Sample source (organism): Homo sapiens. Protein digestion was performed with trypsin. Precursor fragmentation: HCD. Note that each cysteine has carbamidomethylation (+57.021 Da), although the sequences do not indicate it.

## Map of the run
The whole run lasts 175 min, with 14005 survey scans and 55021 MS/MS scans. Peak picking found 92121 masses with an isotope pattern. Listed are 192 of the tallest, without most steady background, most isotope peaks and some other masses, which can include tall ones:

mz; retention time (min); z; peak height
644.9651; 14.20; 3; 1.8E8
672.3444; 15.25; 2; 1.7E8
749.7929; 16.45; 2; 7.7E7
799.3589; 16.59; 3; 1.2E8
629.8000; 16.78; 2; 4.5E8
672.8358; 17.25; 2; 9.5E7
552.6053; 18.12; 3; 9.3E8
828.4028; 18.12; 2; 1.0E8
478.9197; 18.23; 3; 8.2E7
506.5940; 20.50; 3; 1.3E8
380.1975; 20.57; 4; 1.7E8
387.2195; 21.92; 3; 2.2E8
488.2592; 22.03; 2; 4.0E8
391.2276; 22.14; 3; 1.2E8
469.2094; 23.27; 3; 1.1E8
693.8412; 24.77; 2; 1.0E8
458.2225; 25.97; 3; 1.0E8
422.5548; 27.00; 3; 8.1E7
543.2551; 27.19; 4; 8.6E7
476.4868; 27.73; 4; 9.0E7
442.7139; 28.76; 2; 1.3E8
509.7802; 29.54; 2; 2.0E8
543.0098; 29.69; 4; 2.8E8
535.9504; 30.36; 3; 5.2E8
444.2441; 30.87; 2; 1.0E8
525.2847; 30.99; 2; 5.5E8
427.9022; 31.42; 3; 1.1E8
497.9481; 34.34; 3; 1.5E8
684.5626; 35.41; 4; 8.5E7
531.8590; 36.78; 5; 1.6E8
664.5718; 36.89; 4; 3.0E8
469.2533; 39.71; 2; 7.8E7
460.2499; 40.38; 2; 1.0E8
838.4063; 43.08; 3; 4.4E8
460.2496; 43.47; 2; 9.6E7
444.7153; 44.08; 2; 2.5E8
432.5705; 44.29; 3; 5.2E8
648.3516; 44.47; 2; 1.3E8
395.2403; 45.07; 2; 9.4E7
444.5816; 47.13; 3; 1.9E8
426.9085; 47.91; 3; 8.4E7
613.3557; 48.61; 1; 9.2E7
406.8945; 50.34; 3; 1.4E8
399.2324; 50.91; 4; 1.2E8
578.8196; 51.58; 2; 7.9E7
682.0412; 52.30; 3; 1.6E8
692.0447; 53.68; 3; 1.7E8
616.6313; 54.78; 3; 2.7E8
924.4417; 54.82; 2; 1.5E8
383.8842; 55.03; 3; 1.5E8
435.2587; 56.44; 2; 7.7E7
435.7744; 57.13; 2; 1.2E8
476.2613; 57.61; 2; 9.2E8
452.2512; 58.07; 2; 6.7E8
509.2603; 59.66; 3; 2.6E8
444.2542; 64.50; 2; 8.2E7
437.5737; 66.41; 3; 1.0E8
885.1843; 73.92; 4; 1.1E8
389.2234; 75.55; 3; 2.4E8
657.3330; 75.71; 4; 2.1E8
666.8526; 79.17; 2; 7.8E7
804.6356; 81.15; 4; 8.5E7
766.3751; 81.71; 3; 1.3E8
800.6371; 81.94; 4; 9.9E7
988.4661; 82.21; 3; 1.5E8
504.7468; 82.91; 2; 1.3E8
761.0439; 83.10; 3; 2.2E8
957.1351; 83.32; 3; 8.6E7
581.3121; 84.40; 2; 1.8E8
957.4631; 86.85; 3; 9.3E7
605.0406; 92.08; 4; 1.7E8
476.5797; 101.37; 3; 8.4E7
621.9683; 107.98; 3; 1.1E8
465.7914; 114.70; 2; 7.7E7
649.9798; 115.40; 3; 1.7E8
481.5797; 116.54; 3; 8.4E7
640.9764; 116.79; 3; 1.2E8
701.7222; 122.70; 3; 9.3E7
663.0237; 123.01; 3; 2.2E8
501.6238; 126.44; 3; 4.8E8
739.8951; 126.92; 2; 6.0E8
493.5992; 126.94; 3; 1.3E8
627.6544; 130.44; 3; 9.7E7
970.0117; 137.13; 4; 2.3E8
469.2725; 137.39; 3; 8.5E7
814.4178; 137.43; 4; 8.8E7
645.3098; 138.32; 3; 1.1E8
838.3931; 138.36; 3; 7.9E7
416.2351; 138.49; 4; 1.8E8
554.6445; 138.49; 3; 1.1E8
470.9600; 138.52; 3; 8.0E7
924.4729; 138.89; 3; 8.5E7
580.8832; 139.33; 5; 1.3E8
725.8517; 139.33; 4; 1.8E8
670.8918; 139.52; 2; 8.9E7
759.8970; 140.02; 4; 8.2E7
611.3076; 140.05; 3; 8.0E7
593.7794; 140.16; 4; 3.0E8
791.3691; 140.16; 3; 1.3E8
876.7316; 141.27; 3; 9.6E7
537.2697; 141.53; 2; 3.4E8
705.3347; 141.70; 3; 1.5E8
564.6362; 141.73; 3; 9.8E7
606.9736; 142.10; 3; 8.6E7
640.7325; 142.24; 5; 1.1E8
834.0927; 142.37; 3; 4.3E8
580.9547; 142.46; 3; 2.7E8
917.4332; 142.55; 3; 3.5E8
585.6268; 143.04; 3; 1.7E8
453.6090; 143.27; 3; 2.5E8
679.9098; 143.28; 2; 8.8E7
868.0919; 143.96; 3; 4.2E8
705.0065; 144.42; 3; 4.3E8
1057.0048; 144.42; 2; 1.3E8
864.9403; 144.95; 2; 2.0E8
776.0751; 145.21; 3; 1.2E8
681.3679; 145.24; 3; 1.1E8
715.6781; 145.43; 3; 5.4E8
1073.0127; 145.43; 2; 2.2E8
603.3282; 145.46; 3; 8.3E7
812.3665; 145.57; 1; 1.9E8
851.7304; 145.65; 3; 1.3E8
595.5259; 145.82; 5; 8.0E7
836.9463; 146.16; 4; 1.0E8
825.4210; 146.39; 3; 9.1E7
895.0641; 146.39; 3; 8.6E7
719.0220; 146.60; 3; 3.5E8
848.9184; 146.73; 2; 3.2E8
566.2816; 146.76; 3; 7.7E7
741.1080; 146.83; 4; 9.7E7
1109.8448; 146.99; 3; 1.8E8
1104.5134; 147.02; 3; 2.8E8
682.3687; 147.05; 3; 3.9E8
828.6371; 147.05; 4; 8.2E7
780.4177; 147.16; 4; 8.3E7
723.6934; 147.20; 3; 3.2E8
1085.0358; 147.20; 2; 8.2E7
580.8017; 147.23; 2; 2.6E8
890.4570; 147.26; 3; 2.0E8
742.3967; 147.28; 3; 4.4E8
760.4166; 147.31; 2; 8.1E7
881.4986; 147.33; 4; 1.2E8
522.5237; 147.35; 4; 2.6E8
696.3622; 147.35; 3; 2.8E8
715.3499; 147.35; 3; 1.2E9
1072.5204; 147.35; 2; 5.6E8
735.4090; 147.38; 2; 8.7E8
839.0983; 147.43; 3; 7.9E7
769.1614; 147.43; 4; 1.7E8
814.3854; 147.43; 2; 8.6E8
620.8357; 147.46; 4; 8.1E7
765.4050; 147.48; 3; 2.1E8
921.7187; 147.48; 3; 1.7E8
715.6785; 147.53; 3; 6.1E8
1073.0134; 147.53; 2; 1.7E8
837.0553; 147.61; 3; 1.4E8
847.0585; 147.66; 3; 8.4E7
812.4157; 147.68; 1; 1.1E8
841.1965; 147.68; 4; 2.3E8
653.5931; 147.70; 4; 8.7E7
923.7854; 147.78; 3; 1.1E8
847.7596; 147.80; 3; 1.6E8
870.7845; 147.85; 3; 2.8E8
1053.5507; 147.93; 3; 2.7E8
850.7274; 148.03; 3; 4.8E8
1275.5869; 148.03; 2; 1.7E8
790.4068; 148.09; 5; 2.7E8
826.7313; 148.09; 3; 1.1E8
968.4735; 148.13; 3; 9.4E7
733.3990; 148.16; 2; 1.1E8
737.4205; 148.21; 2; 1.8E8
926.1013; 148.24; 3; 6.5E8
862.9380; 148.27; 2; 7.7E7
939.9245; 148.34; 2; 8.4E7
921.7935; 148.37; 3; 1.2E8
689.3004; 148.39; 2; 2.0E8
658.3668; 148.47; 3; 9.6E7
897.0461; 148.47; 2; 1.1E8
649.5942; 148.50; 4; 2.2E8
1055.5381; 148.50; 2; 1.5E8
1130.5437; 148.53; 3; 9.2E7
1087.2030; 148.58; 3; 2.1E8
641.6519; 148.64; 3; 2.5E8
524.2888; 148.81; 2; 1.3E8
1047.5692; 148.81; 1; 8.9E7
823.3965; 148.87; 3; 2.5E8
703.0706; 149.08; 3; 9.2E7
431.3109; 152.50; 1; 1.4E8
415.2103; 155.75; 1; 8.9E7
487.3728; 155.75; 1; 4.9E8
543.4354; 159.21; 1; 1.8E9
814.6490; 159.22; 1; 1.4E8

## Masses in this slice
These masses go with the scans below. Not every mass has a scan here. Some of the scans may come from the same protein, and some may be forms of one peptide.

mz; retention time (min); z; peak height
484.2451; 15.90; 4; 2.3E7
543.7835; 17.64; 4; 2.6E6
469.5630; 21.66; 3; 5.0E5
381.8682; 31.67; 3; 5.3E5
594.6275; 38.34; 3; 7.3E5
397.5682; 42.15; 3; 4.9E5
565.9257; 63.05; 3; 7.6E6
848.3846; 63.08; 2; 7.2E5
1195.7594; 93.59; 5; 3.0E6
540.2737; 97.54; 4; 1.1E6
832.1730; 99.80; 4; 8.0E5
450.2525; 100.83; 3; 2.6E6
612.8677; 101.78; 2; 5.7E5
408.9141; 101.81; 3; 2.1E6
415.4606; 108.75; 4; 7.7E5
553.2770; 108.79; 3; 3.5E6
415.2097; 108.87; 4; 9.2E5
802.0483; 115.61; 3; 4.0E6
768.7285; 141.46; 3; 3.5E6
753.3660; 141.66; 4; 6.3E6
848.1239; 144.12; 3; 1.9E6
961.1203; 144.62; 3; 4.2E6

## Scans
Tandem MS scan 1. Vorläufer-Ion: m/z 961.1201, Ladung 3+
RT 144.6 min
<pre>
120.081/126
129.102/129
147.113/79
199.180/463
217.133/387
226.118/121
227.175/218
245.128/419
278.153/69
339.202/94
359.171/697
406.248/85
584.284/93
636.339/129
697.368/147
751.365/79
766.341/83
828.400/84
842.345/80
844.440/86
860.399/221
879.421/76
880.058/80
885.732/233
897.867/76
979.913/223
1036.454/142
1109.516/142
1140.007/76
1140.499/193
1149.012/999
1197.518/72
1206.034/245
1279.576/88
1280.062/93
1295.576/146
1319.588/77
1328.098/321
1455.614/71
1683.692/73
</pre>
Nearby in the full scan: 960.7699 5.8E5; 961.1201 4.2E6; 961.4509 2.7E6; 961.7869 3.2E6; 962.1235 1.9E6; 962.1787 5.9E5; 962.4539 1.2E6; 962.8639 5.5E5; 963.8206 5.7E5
First choice: LLPFNPQLFQNNCGETEQDTEKMK (0.99)
Protein: Endonuclease domain-containing 1 protein (ENDOD1, O94919)
Peak assignments: 120.081 = immonium F, 129.102 = y1-H2O, 147.113 = y1, 199.180 = a2, 217.133 = PF-CO internal, 226.118 = PQ internal, 227.175 = b2, 245.128 = PF internal, 278.153 = y2, 339.202 = PQL internal, 359.171 = PFN internal, 406.248 = y3, 584.284 = PFNPQ internal, 636.339 = y5, 697.368 = PFNPQL internal, 751.365 = y6, 842.345 = y14++, 879.421 = y7, 885.732 = y22+++, 897.867 = y15-NH3++, 979.913 = y16++, 1036.454 = y17++, 1109.516 = y9, 1140.007 = y19-H2O++, 1140.499 = y19-NH3++, 1149.012 = y19++, 1197.518 = y20-NH3++, 1206.034 = y20++, 1279.576 = y21++, 1295.576 = y11, 1319.588 = y22-NH3++, 1328.098 = y22++, 1455.614 = y12, 1683.692 = y14

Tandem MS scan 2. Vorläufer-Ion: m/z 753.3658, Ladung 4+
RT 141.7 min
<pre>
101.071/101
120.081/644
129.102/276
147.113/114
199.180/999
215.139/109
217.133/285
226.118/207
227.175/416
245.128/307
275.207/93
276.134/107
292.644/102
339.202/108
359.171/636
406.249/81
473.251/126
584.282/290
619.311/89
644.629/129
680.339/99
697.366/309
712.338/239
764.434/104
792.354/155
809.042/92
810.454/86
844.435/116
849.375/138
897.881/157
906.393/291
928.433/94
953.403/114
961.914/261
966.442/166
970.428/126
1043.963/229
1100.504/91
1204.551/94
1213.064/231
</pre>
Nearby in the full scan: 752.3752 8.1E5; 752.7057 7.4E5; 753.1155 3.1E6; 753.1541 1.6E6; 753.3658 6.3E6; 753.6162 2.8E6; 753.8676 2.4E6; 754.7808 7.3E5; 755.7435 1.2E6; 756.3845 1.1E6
First choice: LLPFNPQLFQNNCGETEQDTEKMKK at M+1 (0.98)
Protein: Endonuclease domain-containing 1 protein (ENDOD1, O94919)
Peak assignments: 101.071 = immonium Q, 120.081 = immonium F, 129.102 = y1-H2O, 147.113 = y1, 199.180 = a2, 217.133 = PF-CO internal, 226.118 = PQ internal, 227.175 = b2, 245.128 = PF internal, 275.207 = y2, 276.134 = FQ internal, 339.202 = PQL internal, 359.171 = PFN internal, 406.249 = y3, 584.282 = PFNPQ internal, 619.311 = y10++, 697.366 = PFNPQL internal, 712.338 = y12++, 764.434 = y6, 792.354 = y13++, 809.042 = y20+++, 810.454 = b7, 849.375 = y14++, 897.881 = y15-NH3++, 906.393 = y15++, 928.433 = y23+++, 961.914 = y16-NH3++, 970.428 = y16++, 1043.963 = y17++, 1100.504 = y18++, 1204.551 = y20-NH3++, 1213.064 = y20++

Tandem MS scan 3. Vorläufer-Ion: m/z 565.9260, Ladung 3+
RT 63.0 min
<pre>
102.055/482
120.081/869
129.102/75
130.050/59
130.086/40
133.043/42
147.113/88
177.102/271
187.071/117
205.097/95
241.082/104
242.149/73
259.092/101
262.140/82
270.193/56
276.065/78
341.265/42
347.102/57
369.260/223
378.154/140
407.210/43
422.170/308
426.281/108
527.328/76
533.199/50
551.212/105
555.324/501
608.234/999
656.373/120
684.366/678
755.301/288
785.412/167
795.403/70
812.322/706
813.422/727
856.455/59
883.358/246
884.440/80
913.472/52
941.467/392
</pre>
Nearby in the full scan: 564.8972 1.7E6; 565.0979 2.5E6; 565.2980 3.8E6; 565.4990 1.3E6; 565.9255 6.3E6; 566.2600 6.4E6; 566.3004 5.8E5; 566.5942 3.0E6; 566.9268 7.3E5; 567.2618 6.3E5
First choice: RLVGEEEAGFGECDK (0.99)
Protein: Endonuclease domain-containing 1 protein (ENDOD1, O94919)
Peak assignments: 102.055 = immonium E, 120.081 = immonium F, 129.102 = y1-H2O, 130.086 = y1-NH3, 133.043 = immonium C(cam), 147.113 = y1, 177.102 = GF-CO internal, 187.071 = GE internal, 205.097 = GF internal, 241.082 = EE-H2O internal, 259.092 = EE internal, 262.140 = y2, 270.193 = b2, 276.065 = CD internal, 341.265 = a3, 347.102 = GEC internal, 369.260 = b3, 378.154 = y6++, 407.210 = b7++, 422.170 = y3, 426.281 = b4, 527.328 = a5, 533.199 = y4-H2O, 551.212 = y4, 555.324 = b5, 608.234 = y5, 656.373 = a6, 684.366 = b6, 755.301 = y6, 795.403 = b7-H2O, 812.322 = y7, 856.455 = a8, 883.358 = y8, 884.440 = b8, 913.472 = a9, 941.467 = b9

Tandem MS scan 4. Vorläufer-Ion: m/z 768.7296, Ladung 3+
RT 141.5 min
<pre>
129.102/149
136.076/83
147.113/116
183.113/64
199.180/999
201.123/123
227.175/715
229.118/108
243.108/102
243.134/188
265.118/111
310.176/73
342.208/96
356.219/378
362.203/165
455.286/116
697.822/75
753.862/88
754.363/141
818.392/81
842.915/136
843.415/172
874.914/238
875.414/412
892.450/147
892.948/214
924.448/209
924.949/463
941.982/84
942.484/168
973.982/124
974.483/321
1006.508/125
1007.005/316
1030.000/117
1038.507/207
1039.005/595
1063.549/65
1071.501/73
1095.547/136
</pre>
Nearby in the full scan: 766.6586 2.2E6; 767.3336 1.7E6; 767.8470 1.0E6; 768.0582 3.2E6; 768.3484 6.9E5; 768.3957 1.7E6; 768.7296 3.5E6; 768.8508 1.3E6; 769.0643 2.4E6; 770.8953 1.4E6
First choice: ILEVVNQIQDEERM[Oxidation]VQSQK at M+2 (0.90)
Protein: Endonuclease domain-containing 1 protein (ENDOD1, O94919)
Peak assignments: 129.102 = y1-H2O, 147.113 = y1, 199.180 = a2, 201.123 = EV-CO internal, 227.175 = b2, 229.118 = EV internal, 243.108 = NQ internal, 243.134 = LE internal, 356.219 = b3, 362.203 = y3, 455.286 = b4, 753.862 = y12++, 754.363 = y12++ isotope, 842.915 = y14-CH4SO++, 843.415 = y14-CH4SO++ isotope, 874.914 = y14++, 875.414 = y14++ isotope, 892.450 = y15-CH4SO++, 892.948 = y15-CH4SO++ isotope, 924.448 = y15++, 924.949 = y15++ isotope, 941.982 = y16-CH4SO++, 942.484 = y16-CH4SO++ isotope, 973.982 = y16++, 974.483 = y16++ isotope, 1006.508 = y17-CH4SO++, 1007.005 = y17-CH4SO++ isotope, 1030.000 = y17-NH3++, 1038.507 = y17++, 1039.005 = y17++ isotope

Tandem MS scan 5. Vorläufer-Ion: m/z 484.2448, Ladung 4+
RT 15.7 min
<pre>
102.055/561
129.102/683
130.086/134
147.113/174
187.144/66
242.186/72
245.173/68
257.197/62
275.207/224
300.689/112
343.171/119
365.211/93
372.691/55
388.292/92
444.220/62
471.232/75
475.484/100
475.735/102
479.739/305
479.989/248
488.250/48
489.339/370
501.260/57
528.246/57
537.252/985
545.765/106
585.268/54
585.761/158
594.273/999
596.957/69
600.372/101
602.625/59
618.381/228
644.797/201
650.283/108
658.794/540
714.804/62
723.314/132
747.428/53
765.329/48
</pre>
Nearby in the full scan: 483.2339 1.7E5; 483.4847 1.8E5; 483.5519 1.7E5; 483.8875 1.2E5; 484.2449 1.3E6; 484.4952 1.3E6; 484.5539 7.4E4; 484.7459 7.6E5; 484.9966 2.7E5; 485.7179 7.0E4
First choice: QRESQGSDGLEESGTLLK (0.70)
Protein: Protein inturned (INTU, Q9ULD6), if the peptide is right
Peak assignments: 102.055 = immonium E, 129.102 = y1-H2O, 130.086 = y1-NH3, 147.113 = y1, 187.144 = y3++, 242.186 = y2-H2O, 300.689 = y6-H2O++, 365.211 = y7-H2O++, 479.739 = prec-H2O++++, 479.989 = prec-NH3++++, 585.268 = b11-H2O++, 585.761 = b11-NH3++, 594.273 = b11++, 600.372 = y6-H2O, 602.625 = y17+++, 618.381 = y6, 650.283 = b12-NH3++, 658.794 = b12++, 747.428 = y7

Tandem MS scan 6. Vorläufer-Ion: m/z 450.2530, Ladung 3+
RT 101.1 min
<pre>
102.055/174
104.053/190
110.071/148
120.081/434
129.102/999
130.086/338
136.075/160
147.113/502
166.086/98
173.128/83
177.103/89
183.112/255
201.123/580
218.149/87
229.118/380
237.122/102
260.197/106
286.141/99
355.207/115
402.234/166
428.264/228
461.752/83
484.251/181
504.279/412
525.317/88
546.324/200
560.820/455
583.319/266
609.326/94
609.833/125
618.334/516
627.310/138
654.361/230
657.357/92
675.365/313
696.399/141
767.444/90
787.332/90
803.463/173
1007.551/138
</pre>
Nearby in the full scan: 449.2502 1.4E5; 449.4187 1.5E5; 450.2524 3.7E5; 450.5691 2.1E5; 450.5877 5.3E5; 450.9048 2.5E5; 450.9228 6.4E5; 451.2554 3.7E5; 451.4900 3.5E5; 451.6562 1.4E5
First choice: LDLGFKEGQTIK (0.99)
Protein: Adaptin ear-binding coat-associated protein 1 (NECAP1, Q8NC96) (or a close relative)
Peak assignments: 102.055 = immonium E, 120.081 = immonium F, 129.102 = y1-H2O, 130.086 = y1-NH3, 147.113 = y1, 201.123 = a2, 229.118 = b2, 260.197 = y2, 286.141 = DLG internal, 402.234 = y7++, 504.279 = y9++, 546.324 = y5, 560.820 = y10++, 609.326 = y11-H2O++, 609.833 = y11-H2O++ isotope, 618.334 = y11++, 657.357 = b6-NH3, 675.365 = y6, 803.463 = y7, 1007.551 = y9

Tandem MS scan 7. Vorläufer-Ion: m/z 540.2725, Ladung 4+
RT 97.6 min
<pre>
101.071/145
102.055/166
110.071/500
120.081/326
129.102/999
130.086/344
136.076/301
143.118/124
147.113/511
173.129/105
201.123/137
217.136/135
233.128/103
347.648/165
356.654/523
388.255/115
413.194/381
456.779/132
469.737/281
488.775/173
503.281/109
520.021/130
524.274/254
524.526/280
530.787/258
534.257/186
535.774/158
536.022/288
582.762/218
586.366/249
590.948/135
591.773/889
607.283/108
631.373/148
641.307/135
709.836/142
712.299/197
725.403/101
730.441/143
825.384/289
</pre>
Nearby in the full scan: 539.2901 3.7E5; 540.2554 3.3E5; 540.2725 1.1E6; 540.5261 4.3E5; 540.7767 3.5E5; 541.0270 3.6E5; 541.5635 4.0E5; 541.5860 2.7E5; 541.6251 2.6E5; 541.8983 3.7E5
First choice: HTRDSDIIEDVM[Oxidation]VKDLQK (0.99)
Protein: Endonuclease domain-containing 1 protein (ENDOD1, O94919)
Peak assignments: 101.071 = immonium Q, 102.055 = immonium E, 110.071 = immonium H, 129.102 = y1-H2O, 130.086 = y1-NH3, 147.113 = y1, 347.648 = b6-H2O++, 356.654 = b6++, 388.255 = y3, 413.194 = b7++, 456.779 = y8-CH4SO++, 469.737 = b8++, 488.775 = y8++, 503.281 = y4, 524.274 = prec-CH4SO++++, 524.526 = prec-CH4SO++++ isotope, 534.257 = b9++, 535.774 = prec-H2O++++, 536.022 = prec-NH3++++, 582.762 = b10-H2O++, 590.948 = b15+++, 591.773 = b10++, 631.373 = y5, 641.307 = b11++, 712.299 = b6, 730.441 = y6, 825.384 = b7

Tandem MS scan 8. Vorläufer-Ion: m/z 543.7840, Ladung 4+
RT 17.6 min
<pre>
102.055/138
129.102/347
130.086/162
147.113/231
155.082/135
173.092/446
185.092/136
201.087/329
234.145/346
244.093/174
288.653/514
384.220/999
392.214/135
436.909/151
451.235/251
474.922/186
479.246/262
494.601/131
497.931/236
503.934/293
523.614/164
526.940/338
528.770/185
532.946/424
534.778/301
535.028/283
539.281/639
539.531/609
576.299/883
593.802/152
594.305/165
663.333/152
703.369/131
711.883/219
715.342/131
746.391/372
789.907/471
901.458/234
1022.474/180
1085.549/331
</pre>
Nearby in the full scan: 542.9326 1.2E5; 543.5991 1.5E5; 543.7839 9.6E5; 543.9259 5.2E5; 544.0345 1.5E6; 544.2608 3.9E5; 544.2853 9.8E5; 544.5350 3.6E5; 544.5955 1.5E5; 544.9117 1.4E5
First choice: LRRVQRPEDASGGSSPSGTSK (0.90)
Protein: Ena/VASP-like protein (EVL, Q9UI08)
Peak assignments: 102.055 = immonium E, 129.102 = y1-H2O, 130.086 = y1-NH3, 147.113 = y1, 185.092 = SP internal, 234.145 = y2, 288.653 = y6++, 384.220 = b9+++, 392.214 = y4, 436.909 = b11+++, 474.922 = b13+++, 479.246 = y5, 503.934 = b14+++, 532.946 = b15+++, 539.281 = prec-H2O++++, 539.531 = prec-NH3++++, 576.299 = y6, 594.305 = b17+++, 663.333 = y7, 703.369 = b13-NH3++, 711.883 = b13++, 746.391 = b14-H2O++, 789.907 = b15-H2O++, 1022.474 = y12

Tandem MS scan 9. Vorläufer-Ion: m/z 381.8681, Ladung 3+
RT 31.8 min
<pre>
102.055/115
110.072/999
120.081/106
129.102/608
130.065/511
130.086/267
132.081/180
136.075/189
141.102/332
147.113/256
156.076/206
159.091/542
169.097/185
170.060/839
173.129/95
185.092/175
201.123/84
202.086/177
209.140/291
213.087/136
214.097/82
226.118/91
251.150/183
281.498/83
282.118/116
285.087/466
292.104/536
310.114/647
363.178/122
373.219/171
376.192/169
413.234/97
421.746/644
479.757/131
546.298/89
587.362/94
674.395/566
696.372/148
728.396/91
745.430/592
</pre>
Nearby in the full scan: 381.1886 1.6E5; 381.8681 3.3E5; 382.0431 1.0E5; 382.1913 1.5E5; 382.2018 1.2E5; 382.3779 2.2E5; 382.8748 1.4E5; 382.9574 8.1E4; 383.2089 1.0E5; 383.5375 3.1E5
First choice: WDPASGRVQK (0.99)
Protein: Collagen alpha-1(XII) chain (COL12A1, Q99715)
Peak assignments: 129.102 = y1-H2O, 130.086 = y1-NH3, 147.113 = y1, 159.091 = immonium W, 281.498 = y8+++, 373.219 = y7++, 376.192 = prec-NH3+++, 413.234 = y8-NH3++, 421.746 = y8++, 587.362 = y5, 674.395 = y6, 745.430 = y7

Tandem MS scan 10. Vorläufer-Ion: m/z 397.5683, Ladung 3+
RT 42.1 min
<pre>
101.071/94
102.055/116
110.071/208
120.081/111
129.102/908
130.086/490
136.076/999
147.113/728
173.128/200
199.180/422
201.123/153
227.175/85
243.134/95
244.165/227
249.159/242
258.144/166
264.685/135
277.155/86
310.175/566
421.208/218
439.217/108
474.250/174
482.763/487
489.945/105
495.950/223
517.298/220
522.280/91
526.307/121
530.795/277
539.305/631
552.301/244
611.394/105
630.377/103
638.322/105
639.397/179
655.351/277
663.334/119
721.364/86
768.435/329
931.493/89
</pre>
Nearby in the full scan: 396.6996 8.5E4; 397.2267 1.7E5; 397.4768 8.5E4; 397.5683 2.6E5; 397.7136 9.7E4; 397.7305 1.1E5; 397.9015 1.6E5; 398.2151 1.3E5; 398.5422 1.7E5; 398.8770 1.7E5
First choice: LIRQQIEYK (0.99)
Protein: Plexin-A2 (PLXNA2, O75051)
Peak assignments: 101.071 = immonium Q, 102.055 = immonium E, 129.102 = y1-H2O, 130.086 = y1-NH3, 136.076 = immonium Y, 147.113 = y1, 199.180 = a2, 227.175 = b2, 243.134 = IE internal, 310.175 = y2, 421.208 = y3-H2O, 439.217 = y3, 474.250 = y7-NH3++, 482.763 = y7++, 526.307 = IRQQ internal, 530.795 = y8-NH3++, 539.305 = y8++, 552.301 = y4, 611.394 = a5, 639.397 = b5, 663.334 = y5-NH3

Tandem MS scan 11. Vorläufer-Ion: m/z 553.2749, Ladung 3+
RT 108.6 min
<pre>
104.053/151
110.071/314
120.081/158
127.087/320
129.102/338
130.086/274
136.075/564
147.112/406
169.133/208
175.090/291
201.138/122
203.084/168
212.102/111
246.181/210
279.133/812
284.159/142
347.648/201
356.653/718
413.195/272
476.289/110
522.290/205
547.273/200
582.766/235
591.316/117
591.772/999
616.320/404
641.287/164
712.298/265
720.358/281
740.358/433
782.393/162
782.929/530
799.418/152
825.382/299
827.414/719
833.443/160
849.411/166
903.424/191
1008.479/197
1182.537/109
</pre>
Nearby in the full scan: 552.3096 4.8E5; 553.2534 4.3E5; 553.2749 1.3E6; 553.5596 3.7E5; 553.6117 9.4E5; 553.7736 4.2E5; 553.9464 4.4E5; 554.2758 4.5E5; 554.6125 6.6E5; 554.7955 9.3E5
Relative to scan 7, this peptide measures about 500.26 Da lighter. Shared peaks include that scan's b6, b6++, b7, b7++, b10++ and y1.
First choice: HTRDSDIIEDVMVK (0.90)
Protein: Endonuclease domain-containing 1 protein (ENDOD1, O94919)
Peak assignments: 104.053 = immonium M, 110.071 = immonium H, 129.102 = y1-H2O, 130.086 = y1-NH3, 147.112 = y1, 246.181 = y2, 347.648 = b6-H2O++, 356.653 = b6++, 413.195 = b7++, 476.289 = y4, 547.273 = prec-H2O+++, 582.766 = b10-H2O++, 591.316 = y5, 591.772 = b10++, 712.298 = b6, 720.358 = y6, 825.382 = b7, 833.443 = y7, 1182.537 = b10

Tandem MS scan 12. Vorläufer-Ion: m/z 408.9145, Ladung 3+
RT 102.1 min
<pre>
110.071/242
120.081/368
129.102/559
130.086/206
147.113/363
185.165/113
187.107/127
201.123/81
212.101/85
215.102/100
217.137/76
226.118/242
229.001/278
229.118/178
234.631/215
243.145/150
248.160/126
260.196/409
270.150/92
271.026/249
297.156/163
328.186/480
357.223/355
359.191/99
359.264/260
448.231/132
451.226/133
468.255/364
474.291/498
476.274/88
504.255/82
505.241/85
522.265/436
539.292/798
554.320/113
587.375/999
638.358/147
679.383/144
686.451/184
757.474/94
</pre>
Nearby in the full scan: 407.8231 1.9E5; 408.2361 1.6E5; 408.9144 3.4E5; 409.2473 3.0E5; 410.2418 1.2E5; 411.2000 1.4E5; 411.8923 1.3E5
First choice: KNPQAVLDVLK (0.99)
Protein: Serine/threonine-protein kinase PAK 2 (PAK2, Q13177) (or a close relative)
Peak assignments: 129.102 = y1-H2O, 130.086 = y1-NH3, 147.113 = y1, 187.107 = DV-CO internal, 201.123 = LD-CO internal, 212.101 = NP internal, 215.102 = DV internal, 226.118 = b2-NH3, 229.118 = LD internal, 234.631 = b4++, 243.145 = b2, 260.196 = y2, 270.150 = b5++, 297.156 = PQA internal, 328.186 = VLD internal, 359.264 = y3, 451.226 = b4-NH3, 468.255 = b4, 474.291 = y4, 522.265 = b5-NH3, 539.292 = b5, 587.375 = y5, 638.358 = b6, 757.474 = y7

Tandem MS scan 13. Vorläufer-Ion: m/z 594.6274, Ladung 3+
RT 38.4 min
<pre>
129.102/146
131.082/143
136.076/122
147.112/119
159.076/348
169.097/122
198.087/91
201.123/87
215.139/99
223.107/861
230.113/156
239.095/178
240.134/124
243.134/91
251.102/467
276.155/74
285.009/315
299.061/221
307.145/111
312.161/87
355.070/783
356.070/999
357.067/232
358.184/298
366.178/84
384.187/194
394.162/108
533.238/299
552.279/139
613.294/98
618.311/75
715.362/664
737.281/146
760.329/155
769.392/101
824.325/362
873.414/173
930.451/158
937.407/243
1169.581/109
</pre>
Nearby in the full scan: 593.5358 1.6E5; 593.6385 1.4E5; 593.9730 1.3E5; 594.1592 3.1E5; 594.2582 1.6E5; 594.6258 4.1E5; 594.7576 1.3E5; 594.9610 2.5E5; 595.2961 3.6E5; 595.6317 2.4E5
First choice: SAAPGSAAPAAGSAPAAAEEK (0.99)
Protein: Large ribosomal subunit protein P2 (RPLP2, P05387)
Peak assignments: 129.102 = y1-H2O, 131.082 = a2, 147.112 = y1, 159.076 = b2, 230.113 = b3, 240.134 = AAP internal, 276.155 = y2, 358.184 = y7++, 366.178 = b5-H2O, 384.187 = b5, 613.294 = b8, 618.311 = y6, 715.362 = y7, 930.451 = y10, 1169.581 = y13

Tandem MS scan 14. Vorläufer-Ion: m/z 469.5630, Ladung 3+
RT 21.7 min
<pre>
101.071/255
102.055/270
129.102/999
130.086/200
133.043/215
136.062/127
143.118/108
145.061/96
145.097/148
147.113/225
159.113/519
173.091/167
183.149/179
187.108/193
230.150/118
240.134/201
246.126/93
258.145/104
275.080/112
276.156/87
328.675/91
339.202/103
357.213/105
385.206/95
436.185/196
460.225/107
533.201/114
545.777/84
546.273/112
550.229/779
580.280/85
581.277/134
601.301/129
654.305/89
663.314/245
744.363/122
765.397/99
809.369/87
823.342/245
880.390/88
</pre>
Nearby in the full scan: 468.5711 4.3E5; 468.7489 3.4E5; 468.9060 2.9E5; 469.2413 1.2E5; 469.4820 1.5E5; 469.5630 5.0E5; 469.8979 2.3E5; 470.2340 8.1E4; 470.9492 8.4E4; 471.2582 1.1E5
First choice: VKEVQCINCEK (0.99)
Protein: RING finger and CHY zinc finger domain-containing protein 1 (RCHY1, Q96PM5)
Peak assignments: 101.071 = immonium Q, 102.055 = immonium E, 129.102 = y1-H2O, 130.086 = y1-NH3, 133.043 = immonium C(cam), 147.113 = y1, 258.145 = y2-H2O, 276.156 = y2, 339.202 = b3-H2O, 357.213 = b3, 436.185 = y3, 533.201 = y4-NH3, 550.229 = y4, 654.305 = y10++, 663.314 = y5, 744.363 = b6, 823.342 = y6

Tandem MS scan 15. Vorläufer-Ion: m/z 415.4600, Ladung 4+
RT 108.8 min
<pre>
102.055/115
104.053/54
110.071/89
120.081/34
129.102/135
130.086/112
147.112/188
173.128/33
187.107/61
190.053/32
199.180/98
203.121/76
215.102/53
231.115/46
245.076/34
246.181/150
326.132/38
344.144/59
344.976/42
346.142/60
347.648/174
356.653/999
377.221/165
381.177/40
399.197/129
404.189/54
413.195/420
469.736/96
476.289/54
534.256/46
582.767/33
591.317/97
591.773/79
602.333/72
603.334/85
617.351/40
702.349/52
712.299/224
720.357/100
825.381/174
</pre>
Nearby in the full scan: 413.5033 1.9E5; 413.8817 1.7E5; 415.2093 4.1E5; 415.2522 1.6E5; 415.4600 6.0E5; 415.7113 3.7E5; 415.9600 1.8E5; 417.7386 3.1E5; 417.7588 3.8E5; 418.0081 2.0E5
First choice: HTRDSDIIEDVMVK at M+1 (0.99)
Protein: Endonuclease domain-containing 1 protein (ENDOD1, O94919)
Peak assignments: 102.055 = immonium E, 104.053 = immonium M, 110.071 = immonium H, 129.102 = y1-H2O, 130.086 = y1-NH3, 147.112 = y1, 187.107 = DV-CO internal, 203.121 = VM-CO internal, 215.102 = DV internal, 231.115 = VM internal, 245.076 = ED internal, 246.181 = y2, 326.132 = EDV-H2O internal, 344.144 = EDV internal, 346.142 = DVM internal, 347.648 = b6-H2O++, 356.653 = b6++, 377.221 = y3, 404.189 = b7-H2O++, 413.195 = b7++, 469.736 = b8++, 476.289 = y4, 534.256 = b9++, 582.767 = b10-H2O++, 591.317 = y5, 591.773 = b10++, 702.349 = y6-H2O, 712.299 = b6, 720.357 = y6, 825.381 = b7

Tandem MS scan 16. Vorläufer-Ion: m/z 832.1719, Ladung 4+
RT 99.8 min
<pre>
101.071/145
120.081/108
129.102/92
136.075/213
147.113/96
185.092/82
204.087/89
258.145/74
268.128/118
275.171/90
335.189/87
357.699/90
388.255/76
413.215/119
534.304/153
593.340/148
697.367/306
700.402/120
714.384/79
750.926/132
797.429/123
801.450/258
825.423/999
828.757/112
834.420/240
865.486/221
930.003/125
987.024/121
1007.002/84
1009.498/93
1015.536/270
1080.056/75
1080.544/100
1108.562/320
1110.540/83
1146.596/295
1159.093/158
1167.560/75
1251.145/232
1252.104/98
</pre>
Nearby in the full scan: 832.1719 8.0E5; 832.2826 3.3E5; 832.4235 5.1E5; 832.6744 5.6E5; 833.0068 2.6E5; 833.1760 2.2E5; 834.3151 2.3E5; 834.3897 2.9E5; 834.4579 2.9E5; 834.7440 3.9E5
First choice: YRITYQPSTGEGNEQTTTIGGRQNSVVLQK (0.99)
Protein: Collagen alpha-1(XII) chain (COL12A1, Q99715)
Peak assignments: 101.071 = immonium Q, 129.102 = y1-H2O, 136.075 = immonium Y, 147.113 = y1, 185.092 = PS internal, 258.145 = y2-NH3, 275.171 = y2, 388.255 = y3, 413.215 = b6++, 534.304 = b4, 593.340 = y11++, 697.367 = b5, 700.402 = y13++, 750.926 = y14++, 797.429 = a6, 801.450 = y15++, 825.423 = b6, 834.420 = y24+++, 865.486 = y16++, 930.003 = y17++, 987.024 = y18++, 1009.498 = b8, 1015.536 = y19++, 1080.056 = y20++, 1108.562 = y21++, 1110.540 = b9, 1159.093 = y22++, 1167.560 = b10, 1251.145 = y24++

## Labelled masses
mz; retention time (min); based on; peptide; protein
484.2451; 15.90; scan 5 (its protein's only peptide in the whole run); QRESQGSDGLEESGTLLK (uncertain); INTU, if the peptide is right (rests on one peptide)
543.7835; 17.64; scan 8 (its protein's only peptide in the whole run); LRRVQRPEDASGGSSPSGTSK; EVL (rests on one peptide)
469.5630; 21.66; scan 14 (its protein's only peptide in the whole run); VKEVQCINCEK; RCHY1 (rests on one peptide)
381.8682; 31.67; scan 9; WDPASGRVQK; COL12A1
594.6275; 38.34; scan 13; SAAPGSAAPAAGSAPAAAEEK; RPLP2
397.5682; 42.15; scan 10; LIRQQIEYK; PLXNA2
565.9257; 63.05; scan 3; RLVGEEEAGFGECDK; ENDOD1
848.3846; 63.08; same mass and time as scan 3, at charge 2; RLVGEEEAGFGECDK; ENDOD1
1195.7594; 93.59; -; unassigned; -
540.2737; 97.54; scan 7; HTRDSDIIEDVM[Oxidation]VKDLQK; ENDOD1
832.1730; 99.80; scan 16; YRITYQPSTGEGNEQTTTIGGRQNSVVLQK; COL12A1
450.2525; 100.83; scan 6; LDLGFKEGQTIK; NECAP1 (or a close relative)
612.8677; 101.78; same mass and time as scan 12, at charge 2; KNPQAVLDVLK; PAK2 (or a close relative)
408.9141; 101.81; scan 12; KNPQAVLDVLK; PAK2 (or a close relative)
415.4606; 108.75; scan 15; HTRDSDIIEDVMVK at M+1; ENDOD1
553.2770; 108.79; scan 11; HTRDSDIIEDVMVK; ENDOD1
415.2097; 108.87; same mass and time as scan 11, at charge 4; HTRDSDIIEDVMVK; ENDOD1
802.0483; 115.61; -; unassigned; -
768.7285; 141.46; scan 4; ILEVVNQIQDEERM[Oxidation]VQSQK at M+2; ENDOD1
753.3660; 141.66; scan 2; LLPFNPQLFQNNCGETEQDTEKMKK at M+1; ENDOD1
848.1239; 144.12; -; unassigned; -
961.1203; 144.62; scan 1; LLPFNPQLFQNNCGETEQDTEKMK; ENDOD1

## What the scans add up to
- Scans 1, 2, 3, 4, 7, 11 and 15: 6 peptides of Endonuclease domain-containing 1 protein (ENDOD1, O94919). These scans cover residues 22-36 and 239-300 of its 500 residues.
- Scans 9 and 16: 2 peptides of Collagen alpha-1(XII) chain (COL12A1, Q99715). These scans cover residues 1773-1812 of its 3063 residues.